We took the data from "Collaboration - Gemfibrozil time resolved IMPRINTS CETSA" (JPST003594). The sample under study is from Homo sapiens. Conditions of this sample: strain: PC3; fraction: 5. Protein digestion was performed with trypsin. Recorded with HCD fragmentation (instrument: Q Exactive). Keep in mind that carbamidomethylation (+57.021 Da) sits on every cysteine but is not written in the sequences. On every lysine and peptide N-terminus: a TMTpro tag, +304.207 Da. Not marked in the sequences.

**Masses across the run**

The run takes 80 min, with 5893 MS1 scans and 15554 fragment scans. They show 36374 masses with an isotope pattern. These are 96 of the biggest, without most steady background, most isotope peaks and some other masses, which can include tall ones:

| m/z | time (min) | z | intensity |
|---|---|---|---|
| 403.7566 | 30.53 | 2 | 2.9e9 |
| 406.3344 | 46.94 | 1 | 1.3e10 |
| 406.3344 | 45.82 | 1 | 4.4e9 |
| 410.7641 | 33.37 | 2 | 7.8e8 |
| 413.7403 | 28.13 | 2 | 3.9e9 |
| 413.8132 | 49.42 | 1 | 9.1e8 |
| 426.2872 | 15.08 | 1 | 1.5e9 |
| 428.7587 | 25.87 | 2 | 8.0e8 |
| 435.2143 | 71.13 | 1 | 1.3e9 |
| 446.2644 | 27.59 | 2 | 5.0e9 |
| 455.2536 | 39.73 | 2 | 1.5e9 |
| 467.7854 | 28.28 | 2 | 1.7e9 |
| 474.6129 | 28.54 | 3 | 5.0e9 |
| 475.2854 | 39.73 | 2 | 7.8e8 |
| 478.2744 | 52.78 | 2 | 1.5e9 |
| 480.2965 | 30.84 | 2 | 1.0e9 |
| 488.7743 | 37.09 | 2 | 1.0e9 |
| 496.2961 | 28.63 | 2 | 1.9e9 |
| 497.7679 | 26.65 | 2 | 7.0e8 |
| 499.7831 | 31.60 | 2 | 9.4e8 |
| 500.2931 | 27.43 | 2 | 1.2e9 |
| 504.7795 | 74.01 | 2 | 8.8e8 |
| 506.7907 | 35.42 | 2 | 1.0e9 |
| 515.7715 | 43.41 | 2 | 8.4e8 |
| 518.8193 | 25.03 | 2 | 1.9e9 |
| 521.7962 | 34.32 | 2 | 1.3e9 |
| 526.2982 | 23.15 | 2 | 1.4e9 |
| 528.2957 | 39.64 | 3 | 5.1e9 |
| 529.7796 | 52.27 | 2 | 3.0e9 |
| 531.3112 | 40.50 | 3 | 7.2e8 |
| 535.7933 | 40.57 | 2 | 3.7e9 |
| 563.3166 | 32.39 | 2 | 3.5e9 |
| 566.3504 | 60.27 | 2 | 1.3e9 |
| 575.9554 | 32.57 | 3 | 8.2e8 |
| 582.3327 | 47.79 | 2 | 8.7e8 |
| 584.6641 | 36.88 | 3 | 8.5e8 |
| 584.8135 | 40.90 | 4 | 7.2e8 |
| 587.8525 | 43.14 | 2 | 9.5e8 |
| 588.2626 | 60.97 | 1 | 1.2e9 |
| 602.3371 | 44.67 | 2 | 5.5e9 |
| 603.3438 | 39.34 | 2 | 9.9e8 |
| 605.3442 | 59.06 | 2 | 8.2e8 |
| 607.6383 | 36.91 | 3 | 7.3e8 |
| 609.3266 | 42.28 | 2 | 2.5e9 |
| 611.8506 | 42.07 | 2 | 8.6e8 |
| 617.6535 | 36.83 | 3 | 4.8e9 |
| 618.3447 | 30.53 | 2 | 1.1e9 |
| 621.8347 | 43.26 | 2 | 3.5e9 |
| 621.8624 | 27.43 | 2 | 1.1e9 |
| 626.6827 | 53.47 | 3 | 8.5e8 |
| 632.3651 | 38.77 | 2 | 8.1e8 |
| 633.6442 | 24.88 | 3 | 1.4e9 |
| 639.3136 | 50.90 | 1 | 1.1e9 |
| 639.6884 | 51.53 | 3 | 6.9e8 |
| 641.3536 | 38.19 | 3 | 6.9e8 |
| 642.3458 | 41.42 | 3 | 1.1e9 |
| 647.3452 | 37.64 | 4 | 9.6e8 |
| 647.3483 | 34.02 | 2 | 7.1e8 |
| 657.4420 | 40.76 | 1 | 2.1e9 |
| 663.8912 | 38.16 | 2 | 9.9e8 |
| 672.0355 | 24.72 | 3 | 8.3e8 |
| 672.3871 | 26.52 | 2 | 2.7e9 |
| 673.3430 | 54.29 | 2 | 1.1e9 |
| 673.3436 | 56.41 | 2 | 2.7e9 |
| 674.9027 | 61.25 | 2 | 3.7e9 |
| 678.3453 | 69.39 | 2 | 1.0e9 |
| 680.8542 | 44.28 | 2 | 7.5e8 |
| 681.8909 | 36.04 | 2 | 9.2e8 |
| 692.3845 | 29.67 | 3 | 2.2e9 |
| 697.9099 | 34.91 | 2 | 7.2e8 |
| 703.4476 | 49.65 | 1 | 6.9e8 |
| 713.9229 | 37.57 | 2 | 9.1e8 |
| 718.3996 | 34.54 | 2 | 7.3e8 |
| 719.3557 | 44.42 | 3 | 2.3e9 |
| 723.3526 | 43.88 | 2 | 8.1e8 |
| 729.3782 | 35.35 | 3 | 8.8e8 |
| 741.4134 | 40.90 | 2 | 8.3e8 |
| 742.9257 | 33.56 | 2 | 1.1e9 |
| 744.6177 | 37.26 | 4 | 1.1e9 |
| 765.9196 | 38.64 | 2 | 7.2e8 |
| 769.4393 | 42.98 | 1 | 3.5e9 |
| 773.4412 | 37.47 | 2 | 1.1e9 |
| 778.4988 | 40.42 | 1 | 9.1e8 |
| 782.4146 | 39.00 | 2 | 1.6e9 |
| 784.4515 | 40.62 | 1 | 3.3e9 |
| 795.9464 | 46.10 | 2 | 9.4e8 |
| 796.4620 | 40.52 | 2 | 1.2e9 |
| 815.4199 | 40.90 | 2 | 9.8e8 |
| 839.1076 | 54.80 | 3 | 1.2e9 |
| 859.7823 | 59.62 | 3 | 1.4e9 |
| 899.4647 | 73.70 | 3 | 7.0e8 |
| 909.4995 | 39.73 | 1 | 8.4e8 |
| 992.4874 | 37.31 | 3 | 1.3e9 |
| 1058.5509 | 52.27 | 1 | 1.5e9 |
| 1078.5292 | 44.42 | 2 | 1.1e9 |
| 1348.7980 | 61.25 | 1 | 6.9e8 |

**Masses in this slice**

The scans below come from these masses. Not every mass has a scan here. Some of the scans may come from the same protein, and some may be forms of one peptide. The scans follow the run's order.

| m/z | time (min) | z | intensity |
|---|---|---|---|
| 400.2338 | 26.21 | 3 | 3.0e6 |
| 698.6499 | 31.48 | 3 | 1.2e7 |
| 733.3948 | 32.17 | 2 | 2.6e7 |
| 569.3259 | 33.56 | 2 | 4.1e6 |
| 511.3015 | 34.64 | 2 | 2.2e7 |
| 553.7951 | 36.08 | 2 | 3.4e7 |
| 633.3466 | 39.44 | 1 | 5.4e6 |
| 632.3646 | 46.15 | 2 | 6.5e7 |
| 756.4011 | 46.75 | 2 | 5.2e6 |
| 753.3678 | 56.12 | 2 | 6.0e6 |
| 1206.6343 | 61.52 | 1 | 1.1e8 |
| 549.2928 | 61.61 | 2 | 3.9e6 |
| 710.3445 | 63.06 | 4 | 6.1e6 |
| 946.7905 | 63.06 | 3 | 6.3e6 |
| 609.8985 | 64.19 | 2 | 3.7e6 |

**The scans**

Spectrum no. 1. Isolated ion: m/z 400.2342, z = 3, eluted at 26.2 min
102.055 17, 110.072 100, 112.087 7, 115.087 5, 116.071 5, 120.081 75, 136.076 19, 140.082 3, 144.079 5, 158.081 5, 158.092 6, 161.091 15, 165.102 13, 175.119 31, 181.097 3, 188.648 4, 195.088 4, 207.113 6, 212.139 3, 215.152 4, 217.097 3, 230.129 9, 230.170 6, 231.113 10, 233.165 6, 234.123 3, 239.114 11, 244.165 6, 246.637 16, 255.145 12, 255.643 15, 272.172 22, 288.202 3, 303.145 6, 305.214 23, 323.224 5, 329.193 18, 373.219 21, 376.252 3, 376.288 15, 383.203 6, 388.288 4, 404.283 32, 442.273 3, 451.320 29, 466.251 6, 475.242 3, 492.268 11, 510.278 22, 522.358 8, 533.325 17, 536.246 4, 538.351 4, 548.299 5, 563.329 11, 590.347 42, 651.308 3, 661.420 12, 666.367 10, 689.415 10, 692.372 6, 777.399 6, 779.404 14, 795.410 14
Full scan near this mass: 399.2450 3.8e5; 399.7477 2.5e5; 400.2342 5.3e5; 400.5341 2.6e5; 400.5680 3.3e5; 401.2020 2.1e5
Peptide candidates:
- VEGVHTPR (near certain, 99%)
Source protein: Phosphofurin acidic cluster sorting protein 1 (PACS1, Q6VY07)
Labelled peaks: 102.06 E immonium, 110.07 H immonium, 112.09 R-NH3 immonium, 158.09 y(1)-NH3, 175.12 y(1), 239.11 int. HT, 246.64 y(4)-H2O++, 255.15 y(2)-NH3, 255.64 y(4)++, 272.17 y(2), 305.21 whole tag, 373.22 y(3), 376.29 a(1), 404.28 b(1), 492.27 y(4)-H2O, 510.28 y(4), 533.33 b(2), 590.35 b(3), 661.42 a(4), 666.37 y(6), 689.42 b(4), 777.40 y(7)-H2O, 795.41 y(7)

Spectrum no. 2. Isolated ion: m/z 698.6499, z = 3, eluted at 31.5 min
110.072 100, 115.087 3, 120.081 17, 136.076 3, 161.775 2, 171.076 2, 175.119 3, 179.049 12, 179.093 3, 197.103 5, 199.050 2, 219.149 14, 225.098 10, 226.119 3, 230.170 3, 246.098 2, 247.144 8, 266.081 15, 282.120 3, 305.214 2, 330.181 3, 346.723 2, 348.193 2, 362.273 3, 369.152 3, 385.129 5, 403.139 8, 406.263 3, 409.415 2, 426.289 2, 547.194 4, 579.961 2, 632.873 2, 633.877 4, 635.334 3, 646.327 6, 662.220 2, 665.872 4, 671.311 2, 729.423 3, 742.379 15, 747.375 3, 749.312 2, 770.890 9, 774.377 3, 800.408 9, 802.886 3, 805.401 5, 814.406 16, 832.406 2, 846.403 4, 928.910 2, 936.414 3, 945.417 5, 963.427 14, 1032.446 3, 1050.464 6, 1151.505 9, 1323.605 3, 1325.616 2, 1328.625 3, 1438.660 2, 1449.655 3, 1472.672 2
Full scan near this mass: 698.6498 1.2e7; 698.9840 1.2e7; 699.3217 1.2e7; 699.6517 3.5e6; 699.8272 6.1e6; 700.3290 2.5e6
Peptide candidates:
- TTM[Oxidation]RPQSFYDGSHSC (near certain, 98%)
Source protein: S-methyl-5'-thioadenosine phosphorylase (MTAP, Q13126)
Labelled peaks: 110.07 H immonium, 120.08 F immonium, 136.08 Y immonium, 179.05 y(1), 197.10 int. SH-CO, 225.10 int. SH, 226.12 int. PQ, 266.08 y(2), 282.12 int. GSH, 305.21 whole tag, 369.15 int. GSHS, 385.13 y(3)-H2O, 403.14 y(3), 406.26 b(1), 547.19 y(5), 635.33 b(8)++, 662.22 y(6), 774.38 b(10)++, 802.89 b(11)++, 846.40 b(12)++

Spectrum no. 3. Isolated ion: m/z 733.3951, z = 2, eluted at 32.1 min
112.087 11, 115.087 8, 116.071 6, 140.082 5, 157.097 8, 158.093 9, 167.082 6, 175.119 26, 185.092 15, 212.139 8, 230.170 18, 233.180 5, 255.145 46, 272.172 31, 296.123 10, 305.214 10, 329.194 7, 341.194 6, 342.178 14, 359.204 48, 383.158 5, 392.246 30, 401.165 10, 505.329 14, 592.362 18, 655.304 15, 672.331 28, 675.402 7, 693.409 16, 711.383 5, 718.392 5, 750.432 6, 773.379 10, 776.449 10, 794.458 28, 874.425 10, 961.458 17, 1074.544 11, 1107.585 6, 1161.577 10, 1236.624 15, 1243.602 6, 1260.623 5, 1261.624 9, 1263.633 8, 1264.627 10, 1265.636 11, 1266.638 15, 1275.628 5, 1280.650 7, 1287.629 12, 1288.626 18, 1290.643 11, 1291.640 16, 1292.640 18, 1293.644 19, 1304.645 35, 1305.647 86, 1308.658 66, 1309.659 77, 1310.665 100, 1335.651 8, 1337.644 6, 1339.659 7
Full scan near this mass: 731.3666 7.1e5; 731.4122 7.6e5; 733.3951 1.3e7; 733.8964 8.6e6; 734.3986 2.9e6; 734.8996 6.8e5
Peptide candidates:
- SLSTTPSESPR (near certain, 99%)
Source protein: Gephyrin (GPHN, Q9NQX3)
Labelled peaks: 112.09 R-NH3 immonium, 158.09 y(1)-NH3, 175.12 y(1), 255.15 y(2)-NH3, 272.17 y(2), 305.21 whole tag, 341.19 y(3)-H2O, 342.18 y(3)-NH3, 359.20 y(3), 392.25 b(1), 401.17 int. PSES, 505.33 b(2), 592.36 b(3), 655.30 y(6)-NH3, 672.33 y(6), 675.40 b(4)-H2O, 693.41 b(4), 773.38 y(7), 776.45 b(5)-H2O, 794.46 b(5), 874.43 y(8), 961.46 y(9), 1074.54 y(10), 1107.59 b(8)

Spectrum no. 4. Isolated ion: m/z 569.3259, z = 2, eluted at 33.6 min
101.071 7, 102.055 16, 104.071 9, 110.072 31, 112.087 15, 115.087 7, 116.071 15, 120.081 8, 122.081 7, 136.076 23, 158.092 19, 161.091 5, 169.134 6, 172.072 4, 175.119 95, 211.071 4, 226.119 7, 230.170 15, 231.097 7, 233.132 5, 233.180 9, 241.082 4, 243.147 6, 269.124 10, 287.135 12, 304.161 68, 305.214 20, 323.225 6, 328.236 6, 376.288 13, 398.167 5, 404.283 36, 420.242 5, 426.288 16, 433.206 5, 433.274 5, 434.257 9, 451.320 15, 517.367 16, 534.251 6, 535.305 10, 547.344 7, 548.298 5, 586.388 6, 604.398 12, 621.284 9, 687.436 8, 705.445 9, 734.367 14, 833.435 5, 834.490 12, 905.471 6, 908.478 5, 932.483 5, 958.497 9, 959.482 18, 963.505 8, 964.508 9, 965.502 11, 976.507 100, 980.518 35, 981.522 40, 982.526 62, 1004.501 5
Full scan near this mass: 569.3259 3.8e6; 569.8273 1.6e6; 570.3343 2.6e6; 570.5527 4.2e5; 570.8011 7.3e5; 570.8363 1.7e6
Peptide candidates:
- VLSTEER (near certain, 99%)
Source protein: WD repeat and HMG-box DNA-binding protein 1 (WDHD1, O75717)
Labelled peaks: 102.06 E immonium, 112.09 R-NH3 immonium, 158.09 y(1)-NH3, 175.12 y(1), 287.14 y(2)-NH3, 304.16 y(2), 305.21 whole tag, 376.29 a(1), 404.28 b(1), 433.21 y(3), 517.37 b(2), 534.25 y(4), 586.39 b(3)-H2O, 604.40 b(3), 621.28 y(5), 687.44 b(4)-H2O, 705.45 b(4), 734.37 y(6), 834.49 b(5)

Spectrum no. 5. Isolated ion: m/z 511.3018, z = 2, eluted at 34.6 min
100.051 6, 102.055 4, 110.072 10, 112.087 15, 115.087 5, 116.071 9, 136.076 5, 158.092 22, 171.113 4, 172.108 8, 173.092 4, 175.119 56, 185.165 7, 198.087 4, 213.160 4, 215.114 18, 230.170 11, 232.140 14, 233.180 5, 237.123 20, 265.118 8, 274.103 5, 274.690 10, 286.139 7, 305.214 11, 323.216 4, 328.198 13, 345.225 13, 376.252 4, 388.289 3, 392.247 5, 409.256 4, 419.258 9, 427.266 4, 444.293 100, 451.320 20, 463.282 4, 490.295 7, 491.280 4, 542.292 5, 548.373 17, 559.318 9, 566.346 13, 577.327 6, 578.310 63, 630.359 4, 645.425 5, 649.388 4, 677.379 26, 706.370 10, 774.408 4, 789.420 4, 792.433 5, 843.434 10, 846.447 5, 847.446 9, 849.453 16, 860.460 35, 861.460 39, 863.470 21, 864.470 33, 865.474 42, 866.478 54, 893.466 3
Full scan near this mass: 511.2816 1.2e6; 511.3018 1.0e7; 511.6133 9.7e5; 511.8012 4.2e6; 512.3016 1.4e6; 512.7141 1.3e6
Peptide candidates:
- SADVLGR (near certain, 99%)
Source protein: T-complex protein 1 subunit eta (CCT7, Q99832)
Labelled peaks: 112.09 R-NH3 immonium, 158.09 y(1)-NH3, 175.12 y(1), 215.11 y(2)-NH3, 232.14 y(2), 286.14 int. ADV, 305.21 whole tag, 328.20 y(3)-NH3, 345.23 y(3), 392.25 b(1), 427.27 y(4)-NH3, 444.29 y(4), 463.28 b(2), 542.29 y(5)-NH3, 559.32 y(5), 578.31 b(3), 630.36 y(6), 649.39 a(4), 677.38 b(4)

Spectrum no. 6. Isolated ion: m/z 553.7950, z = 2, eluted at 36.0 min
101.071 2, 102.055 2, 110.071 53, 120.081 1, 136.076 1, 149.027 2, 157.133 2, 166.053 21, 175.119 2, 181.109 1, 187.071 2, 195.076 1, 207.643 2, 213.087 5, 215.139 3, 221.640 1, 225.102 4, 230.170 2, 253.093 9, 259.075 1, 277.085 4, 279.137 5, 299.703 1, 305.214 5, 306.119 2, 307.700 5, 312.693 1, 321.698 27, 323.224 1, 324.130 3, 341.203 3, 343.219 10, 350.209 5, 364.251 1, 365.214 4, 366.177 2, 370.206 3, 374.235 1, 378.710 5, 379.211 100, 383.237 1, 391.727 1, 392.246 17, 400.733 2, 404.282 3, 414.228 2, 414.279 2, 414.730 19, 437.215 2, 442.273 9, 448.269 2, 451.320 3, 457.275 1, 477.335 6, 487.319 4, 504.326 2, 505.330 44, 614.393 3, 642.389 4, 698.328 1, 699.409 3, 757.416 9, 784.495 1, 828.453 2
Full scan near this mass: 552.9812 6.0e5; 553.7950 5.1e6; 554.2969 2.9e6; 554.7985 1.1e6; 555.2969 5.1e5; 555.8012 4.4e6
Peptide candidates:
- SLHDAIM[Oxidation] (near certain, 99%)
Source protein: T-complex protein 1 subunit eta (CCT7, Q99832)
Labelled peaks: 102.06 y(1)-CH4SO, 110.07 H immonium, 166.05 y(1), 187.07 int. DA, 215.14 y(2)-CH4SO, 253.09 int. HD, 279.14 y(2), 305.21 whole tag, 324.13 int. HDA, 364.25 a(1), 366.18 int. LHD, 370.21 b(4)-H2O++, 379.21 b(4)++, 392.25 b(1), 414.73 b(5)++, 437.22 int. LHDA, 477.34 a(2), 487.32 b(2)-H2O, 505.33 b(2), 614.39 a(3), 642.39 b(3), 757.42 b(4), 828.45 b(5)

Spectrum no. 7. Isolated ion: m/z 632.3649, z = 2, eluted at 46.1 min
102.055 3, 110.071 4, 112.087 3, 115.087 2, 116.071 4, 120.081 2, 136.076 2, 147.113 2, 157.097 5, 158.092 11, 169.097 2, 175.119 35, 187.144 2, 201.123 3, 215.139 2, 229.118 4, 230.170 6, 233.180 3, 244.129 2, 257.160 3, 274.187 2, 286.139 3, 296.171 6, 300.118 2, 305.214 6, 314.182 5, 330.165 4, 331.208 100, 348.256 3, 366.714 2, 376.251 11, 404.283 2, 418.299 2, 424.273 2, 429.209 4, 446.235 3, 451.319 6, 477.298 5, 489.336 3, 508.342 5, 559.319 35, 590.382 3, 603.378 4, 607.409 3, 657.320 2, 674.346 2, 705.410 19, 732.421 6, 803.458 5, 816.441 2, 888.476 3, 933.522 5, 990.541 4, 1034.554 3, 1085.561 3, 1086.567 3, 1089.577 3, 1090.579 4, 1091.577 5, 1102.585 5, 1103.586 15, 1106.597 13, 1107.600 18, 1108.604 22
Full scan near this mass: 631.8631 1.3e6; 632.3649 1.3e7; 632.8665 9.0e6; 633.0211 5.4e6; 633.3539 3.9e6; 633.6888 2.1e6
Peptide candidates:
- ATLDIDGVR (near certain, 99%)
Source protein: Gephyrin (GPHN, Q9NQX3)
Labelled peaks: 112.09 R-NH3 immonium, 157.10 int. GV, 158.09 y(1)-NH3, 175.12 y(1), 187.14 int. TL-CO, 201.12 int. LD-CO, 215.14 int. TL, 229.12 int. LD, 257.16 y(2)-NH3, 274.19 y(2), 286.14 int. IDG, 305.21 whole tag, 314.18 y(3)-NH3, 330.17 int. TLD, 331.21 y(3), 348.26 a(1), 376.25 b(1), 429.21 y(4)-NH3, 446.24 y(4), 477.30 b(2), 559.32 y(5), 590.38 b(3), 657.32 y(6)-NH3, 674.35 y(6), 705.41 b(4), 888.48 y(8), 933.52 b(6), 990.54 b(7)

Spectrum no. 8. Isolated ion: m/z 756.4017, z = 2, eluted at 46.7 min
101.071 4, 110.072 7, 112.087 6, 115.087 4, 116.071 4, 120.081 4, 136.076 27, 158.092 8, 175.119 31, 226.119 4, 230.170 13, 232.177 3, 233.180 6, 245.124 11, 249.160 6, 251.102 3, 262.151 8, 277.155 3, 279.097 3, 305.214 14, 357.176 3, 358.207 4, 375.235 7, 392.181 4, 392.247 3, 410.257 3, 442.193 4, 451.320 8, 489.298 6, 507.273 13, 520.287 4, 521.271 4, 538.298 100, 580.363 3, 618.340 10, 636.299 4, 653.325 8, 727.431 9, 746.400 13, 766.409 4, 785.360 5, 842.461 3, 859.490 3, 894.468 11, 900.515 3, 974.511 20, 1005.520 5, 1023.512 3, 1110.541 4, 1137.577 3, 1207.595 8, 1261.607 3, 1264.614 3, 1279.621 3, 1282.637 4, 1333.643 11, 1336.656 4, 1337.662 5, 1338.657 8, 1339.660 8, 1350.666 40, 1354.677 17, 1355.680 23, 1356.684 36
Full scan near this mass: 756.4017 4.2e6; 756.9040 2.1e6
Peptide candidates:
- PSEQLDYLSR (near certain, 99%)
Source protein: Double-stranded RNA-binding protein Staufen homolog 1 (STAU1, O95793)
Labelled peaks: 101.07 Q immonium, 112.09 R-NH3 immonium, 136.08 Y immonium, 158.09 y(1)-NH3, 175.12 y(1), 245.12 y(2)-NH3, 249.16 int. YL-CO, 251.10 int. DY-CO, 262.15 y(2), 277.16 int. YL, 279.10 int. DY, 305.21 whole tag, 357.18 int. QLD, 358.21 y(3)-NH3, 375.24 y(3), 392.18 int. LDY, 489.30 b(2), 520.29 y(4)-H2O, 521.27 y(4)-NH3, 538.30 y(4), 618.34 b(3), 636.30 y(5)-NH3, 653.33 y(5), 746.40 b(4), 766.41 y(6), 842.46 b(5)-NH3, 859.49 b(5), 894.47 y(7), 974.51 b(6), 1023.51 y(8), 1110.54 y(9), 1137.58 b(7)

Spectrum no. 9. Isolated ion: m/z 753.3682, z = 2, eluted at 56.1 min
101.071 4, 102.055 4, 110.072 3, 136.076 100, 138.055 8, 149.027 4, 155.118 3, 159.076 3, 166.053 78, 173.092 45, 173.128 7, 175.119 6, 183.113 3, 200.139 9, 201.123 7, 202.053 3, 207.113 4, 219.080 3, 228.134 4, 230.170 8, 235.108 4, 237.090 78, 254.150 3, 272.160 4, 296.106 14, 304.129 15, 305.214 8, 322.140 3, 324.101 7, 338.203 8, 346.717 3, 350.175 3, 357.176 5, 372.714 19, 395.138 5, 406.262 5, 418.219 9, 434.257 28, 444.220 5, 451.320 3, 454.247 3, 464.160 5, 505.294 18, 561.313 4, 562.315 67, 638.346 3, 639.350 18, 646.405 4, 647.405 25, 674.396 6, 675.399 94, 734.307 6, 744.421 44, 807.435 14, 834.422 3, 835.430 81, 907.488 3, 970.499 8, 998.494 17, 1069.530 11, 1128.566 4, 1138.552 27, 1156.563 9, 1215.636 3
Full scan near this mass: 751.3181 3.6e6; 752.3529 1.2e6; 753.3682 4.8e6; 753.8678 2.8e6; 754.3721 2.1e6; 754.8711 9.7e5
Peptide candidates:
- EAGICYASIAM[Oxidation] (near certain, 99%)
Source protein: S-methyl-5'-thioadenosine phosphorylase (MTAP, Q13126)
Labelled peaks: 102.06 E immonium, 136.08 Y immonium, 159.08 int. AS, 166.05 y(1), 173.09 y(2)-CH4SO, 173.13 int. SI-CO, 183.11 int. SI-H2O, 201.12 int. SI, 207.11 int. YA-CO, 219.08 y(2)-H2O, 235.11 int. YA, 237.09 y(2), 254.15 int. ASI-H2O, 272.16 int. ASI, 296.11 int. CY-CO, 304.13 int. YAS-H2O, 305.21 whole tag, 322.14 int. YAS, 324.10 int. CY, 350.18 y(3), 395.14 int. CYA, 406.26 a(1), 434.26 b(1), 505.29 b(2), 562.32 b(3), 647.41 a(4), 675.40 b(4), 807.44 a(5), 835.43 b(5), 970.50 a(6), 998.49 b(6), 1069.53 b(7), 1128.57 a(8), 1138.55 b(8)-H2O, 1156.56 b(8)

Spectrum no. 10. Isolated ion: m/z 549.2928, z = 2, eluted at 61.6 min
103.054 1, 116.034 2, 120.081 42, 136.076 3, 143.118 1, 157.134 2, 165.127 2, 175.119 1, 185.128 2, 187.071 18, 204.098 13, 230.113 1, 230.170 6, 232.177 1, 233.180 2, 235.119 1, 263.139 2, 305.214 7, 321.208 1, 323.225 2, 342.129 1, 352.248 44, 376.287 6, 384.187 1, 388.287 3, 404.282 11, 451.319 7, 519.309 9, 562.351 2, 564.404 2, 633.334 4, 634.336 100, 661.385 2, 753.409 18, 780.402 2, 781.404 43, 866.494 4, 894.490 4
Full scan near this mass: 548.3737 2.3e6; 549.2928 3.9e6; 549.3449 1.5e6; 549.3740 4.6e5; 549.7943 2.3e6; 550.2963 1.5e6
Peptide candidates:
- VDDFLAN (very likely, 95%)
Source protein: 6-phosphogluconate dehydrogenase, decarboxylating (PGD, P52209)
Labelled peaks: 116.03 y(1)-NH3, 120.08 F immonium, 157.13 int. LA-CO, 185.13 int. LA, 187.07 y(2)-NH3, 204.10 y(2), 305.21 whole tag, 376.29 a(1), 404.28 b(1), 519.31 b(2), 634.34 b(3), 753.41 a(4), 781.40 b(4), 866.49 a(5), 894.49 b(5)

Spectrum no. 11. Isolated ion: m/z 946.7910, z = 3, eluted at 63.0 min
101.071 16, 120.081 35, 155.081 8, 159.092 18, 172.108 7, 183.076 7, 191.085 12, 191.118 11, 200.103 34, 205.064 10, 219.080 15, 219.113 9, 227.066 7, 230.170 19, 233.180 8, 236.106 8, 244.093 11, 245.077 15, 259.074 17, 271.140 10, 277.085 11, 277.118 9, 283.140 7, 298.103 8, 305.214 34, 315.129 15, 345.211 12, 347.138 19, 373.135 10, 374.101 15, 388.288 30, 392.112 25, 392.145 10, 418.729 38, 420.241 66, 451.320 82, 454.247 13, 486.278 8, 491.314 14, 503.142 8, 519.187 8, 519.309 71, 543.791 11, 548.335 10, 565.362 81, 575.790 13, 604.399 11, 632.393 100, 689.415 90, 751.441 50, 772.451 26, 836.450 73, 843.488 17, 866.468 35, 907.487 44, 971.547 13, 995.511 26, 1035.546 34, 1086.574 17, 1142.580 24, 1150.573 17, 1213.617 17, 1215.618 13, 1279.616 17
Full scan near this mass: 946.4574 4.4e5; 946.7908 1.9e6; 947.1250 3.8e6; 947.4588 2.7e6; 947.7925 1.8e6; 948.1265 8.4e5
Peptide candidates:
- DVLGM[Oxidation]AQDEM[Oxidation]AQAFEDWNK (near certain, 99%)
Source protein: 6-phosphogluconate dehydrogenase, decarboxylating (PGD, P52209)
Labelled peaks: 101.07 Q immonium, 120.08 F immonium, 159.09 W immonium, 172.11 int. AQ-CO, 191.09 int. M[Oxidation]A-CO, 191.12 int. AF-CO, 200.10 int. AQ, 205.06 int. GM[Oxidation], 219.08 int. M[Oxidation]A, 219.11 int. AF, 227.07 int. DE-H2O, 244.09 int. QD, 245.08 int. DE, 259.07 int. EM[Oxidation]-H2O, 271.14 int. AQA, 277.09 int. EM[Oxidation], 277.12 int. FE, 305.21 whole tag, 315.13 int. AQD, 347.14 int. M[Oxidation]AQ, 373.14 int. QDE, 374.10 int. DEM[Oxidation]-H2O, 392.11 int. DEM[Oxidation], 392.15 int. FED, 420.24 b(1), 451.32 y(1), 491.31 a(2), 519.31 b(2), 548.34 y(2)-NH3, 565.36 y(2), 604.40 a(3), 632.39 b(3), 689.42 b(4), 751.44 y(3), 772.45 b(5)-CH4SO, 836.45 b(5), 843.49 b(6)-CH4SO, 866.47 y(4), 907.49 b(6), 971.55 b(7)-CH4SO, 995.51 y(5), 1035.55 b(7), 1086.57 b(8)-CH4SO, 1142.58 y(6), 1150.57 b(8), 1213.62 y(7), 1215.62 b(9)-CH4SO, 1279.62 b(9)

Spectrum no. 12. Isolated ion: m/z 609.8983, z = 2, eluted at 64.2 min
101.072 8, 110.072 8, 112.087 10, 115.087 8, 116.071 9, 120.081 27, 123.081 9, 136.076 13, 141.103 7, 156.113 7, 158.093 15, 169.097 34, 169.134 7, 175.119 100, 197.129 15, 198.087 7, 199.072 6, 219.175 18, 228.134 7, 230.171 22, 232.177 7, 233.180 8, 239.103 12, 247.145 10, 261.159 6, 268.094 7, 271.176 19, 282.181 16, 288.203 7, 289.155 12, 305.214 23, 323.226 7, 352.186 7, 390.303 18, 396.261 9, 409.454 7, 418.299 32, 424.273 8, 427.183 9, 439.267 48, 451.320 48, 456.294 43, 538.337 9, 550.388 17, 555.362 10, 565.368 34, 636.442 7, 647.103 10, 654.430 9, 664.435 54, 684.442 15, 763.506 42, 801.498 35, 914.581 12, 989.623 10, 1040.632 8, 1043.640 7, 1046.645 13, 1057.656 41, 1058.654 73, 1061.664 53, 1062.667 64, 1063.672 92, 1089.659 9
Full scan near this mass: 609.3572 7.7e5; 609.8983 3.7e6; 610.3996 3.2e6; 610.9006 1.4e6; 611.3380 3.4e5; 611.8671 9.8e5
Peptide candidates:
- LFVVPALR (near certain, 99%)
Source protein: Gephyrin (GPHN, Q9NQX3)
Labelled peaks: 112.09 R-NH3 immonium, 120.08 F immonium, 158.09 y(1)-NH3, 175.12 y(1), 271.18 y(2)-NH3, 282.18 int. PAL, 288.20 y(2), 305.21 whole tag, 390.30 a(1), 418.30 b(1), 439.27 y(4)-NH3, 456.29 y(4), 538.34 y(5)-NH3, 555.36 y(5), 565.37 b(2), 636.44 a(3), 654.43 y(6), 664.44 b(3), 763.51 b(4), 801.50 y(7)

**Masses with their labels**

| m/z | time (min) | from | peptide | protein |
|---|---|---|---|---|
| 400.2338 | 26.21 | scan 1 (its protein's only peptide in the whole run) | VEGVHTPR | PACS1 (rests on one peptide) |
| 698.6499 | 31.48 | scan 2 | TTM[Oxidation]RPQSFYDGSHSC | MTAP |
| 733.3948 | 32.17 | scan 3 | SLSTTPSESPR | GPHN |
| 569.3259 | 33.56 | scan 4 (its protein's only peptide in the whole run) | VLSTEER | WDHD1 (rests on one peptide) |
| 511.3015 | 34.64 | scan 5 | SADVLGR | CCT7 |
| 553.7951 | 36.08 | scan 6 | SLHDAIM[Oxidation] | CCT7 |
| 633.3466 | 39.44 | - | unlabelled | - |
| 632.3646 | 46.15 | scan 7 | ATLDIDGVR | GPHN |
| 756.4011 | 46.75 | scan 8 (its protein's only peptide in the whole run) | PSEQLDYLSR | STAU1 (rests on one peptide) |
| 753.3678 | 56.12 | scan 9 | EAGICYASIAM[Oxidation] | MTAP |
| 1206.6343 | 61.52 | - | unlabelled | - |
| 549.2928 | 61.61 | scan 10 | VDDFLAN | PGD |
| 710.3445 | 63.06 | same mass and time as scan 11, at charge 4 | DVLGM[Oxidation]AQDEM[Oxidation]AQAFEDWNK | PGD |
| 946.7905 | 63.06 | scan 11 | DVLGM[Oxidation]AQDEM[Oxidation]AQAFEDWNK | PGD |
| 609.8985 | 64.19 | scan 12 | LFVVPALR | GPHN |

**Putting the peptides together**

- Scans 2 and 9: 2 peptides of S-methyl-5'-thioadenosine phosphorylase (MTAP, Q13126). These scans cover residues 117-131 and 207-217 of its 283 residues.
- Scans 3, 7 and 12: 3 peptides of Gephyrin (GPHN, Q9NQX3). These scans cover residues 262-272, 610-618 and 637-644 of its 736 residues.
- Scans 5 and 6: 2 peptides of T-complex protein 1 subunit eta (CCT7, Q99832). These scans cover residues 338-344 and 388-394 of its 543 residues.
- Scans 10 and 11: 2 peptides of 6-phosphogluconate dehydrogenase, decarboxylating (PGD, P52209). These scans cover residues 39-45 and 207-225 of its 483 residues.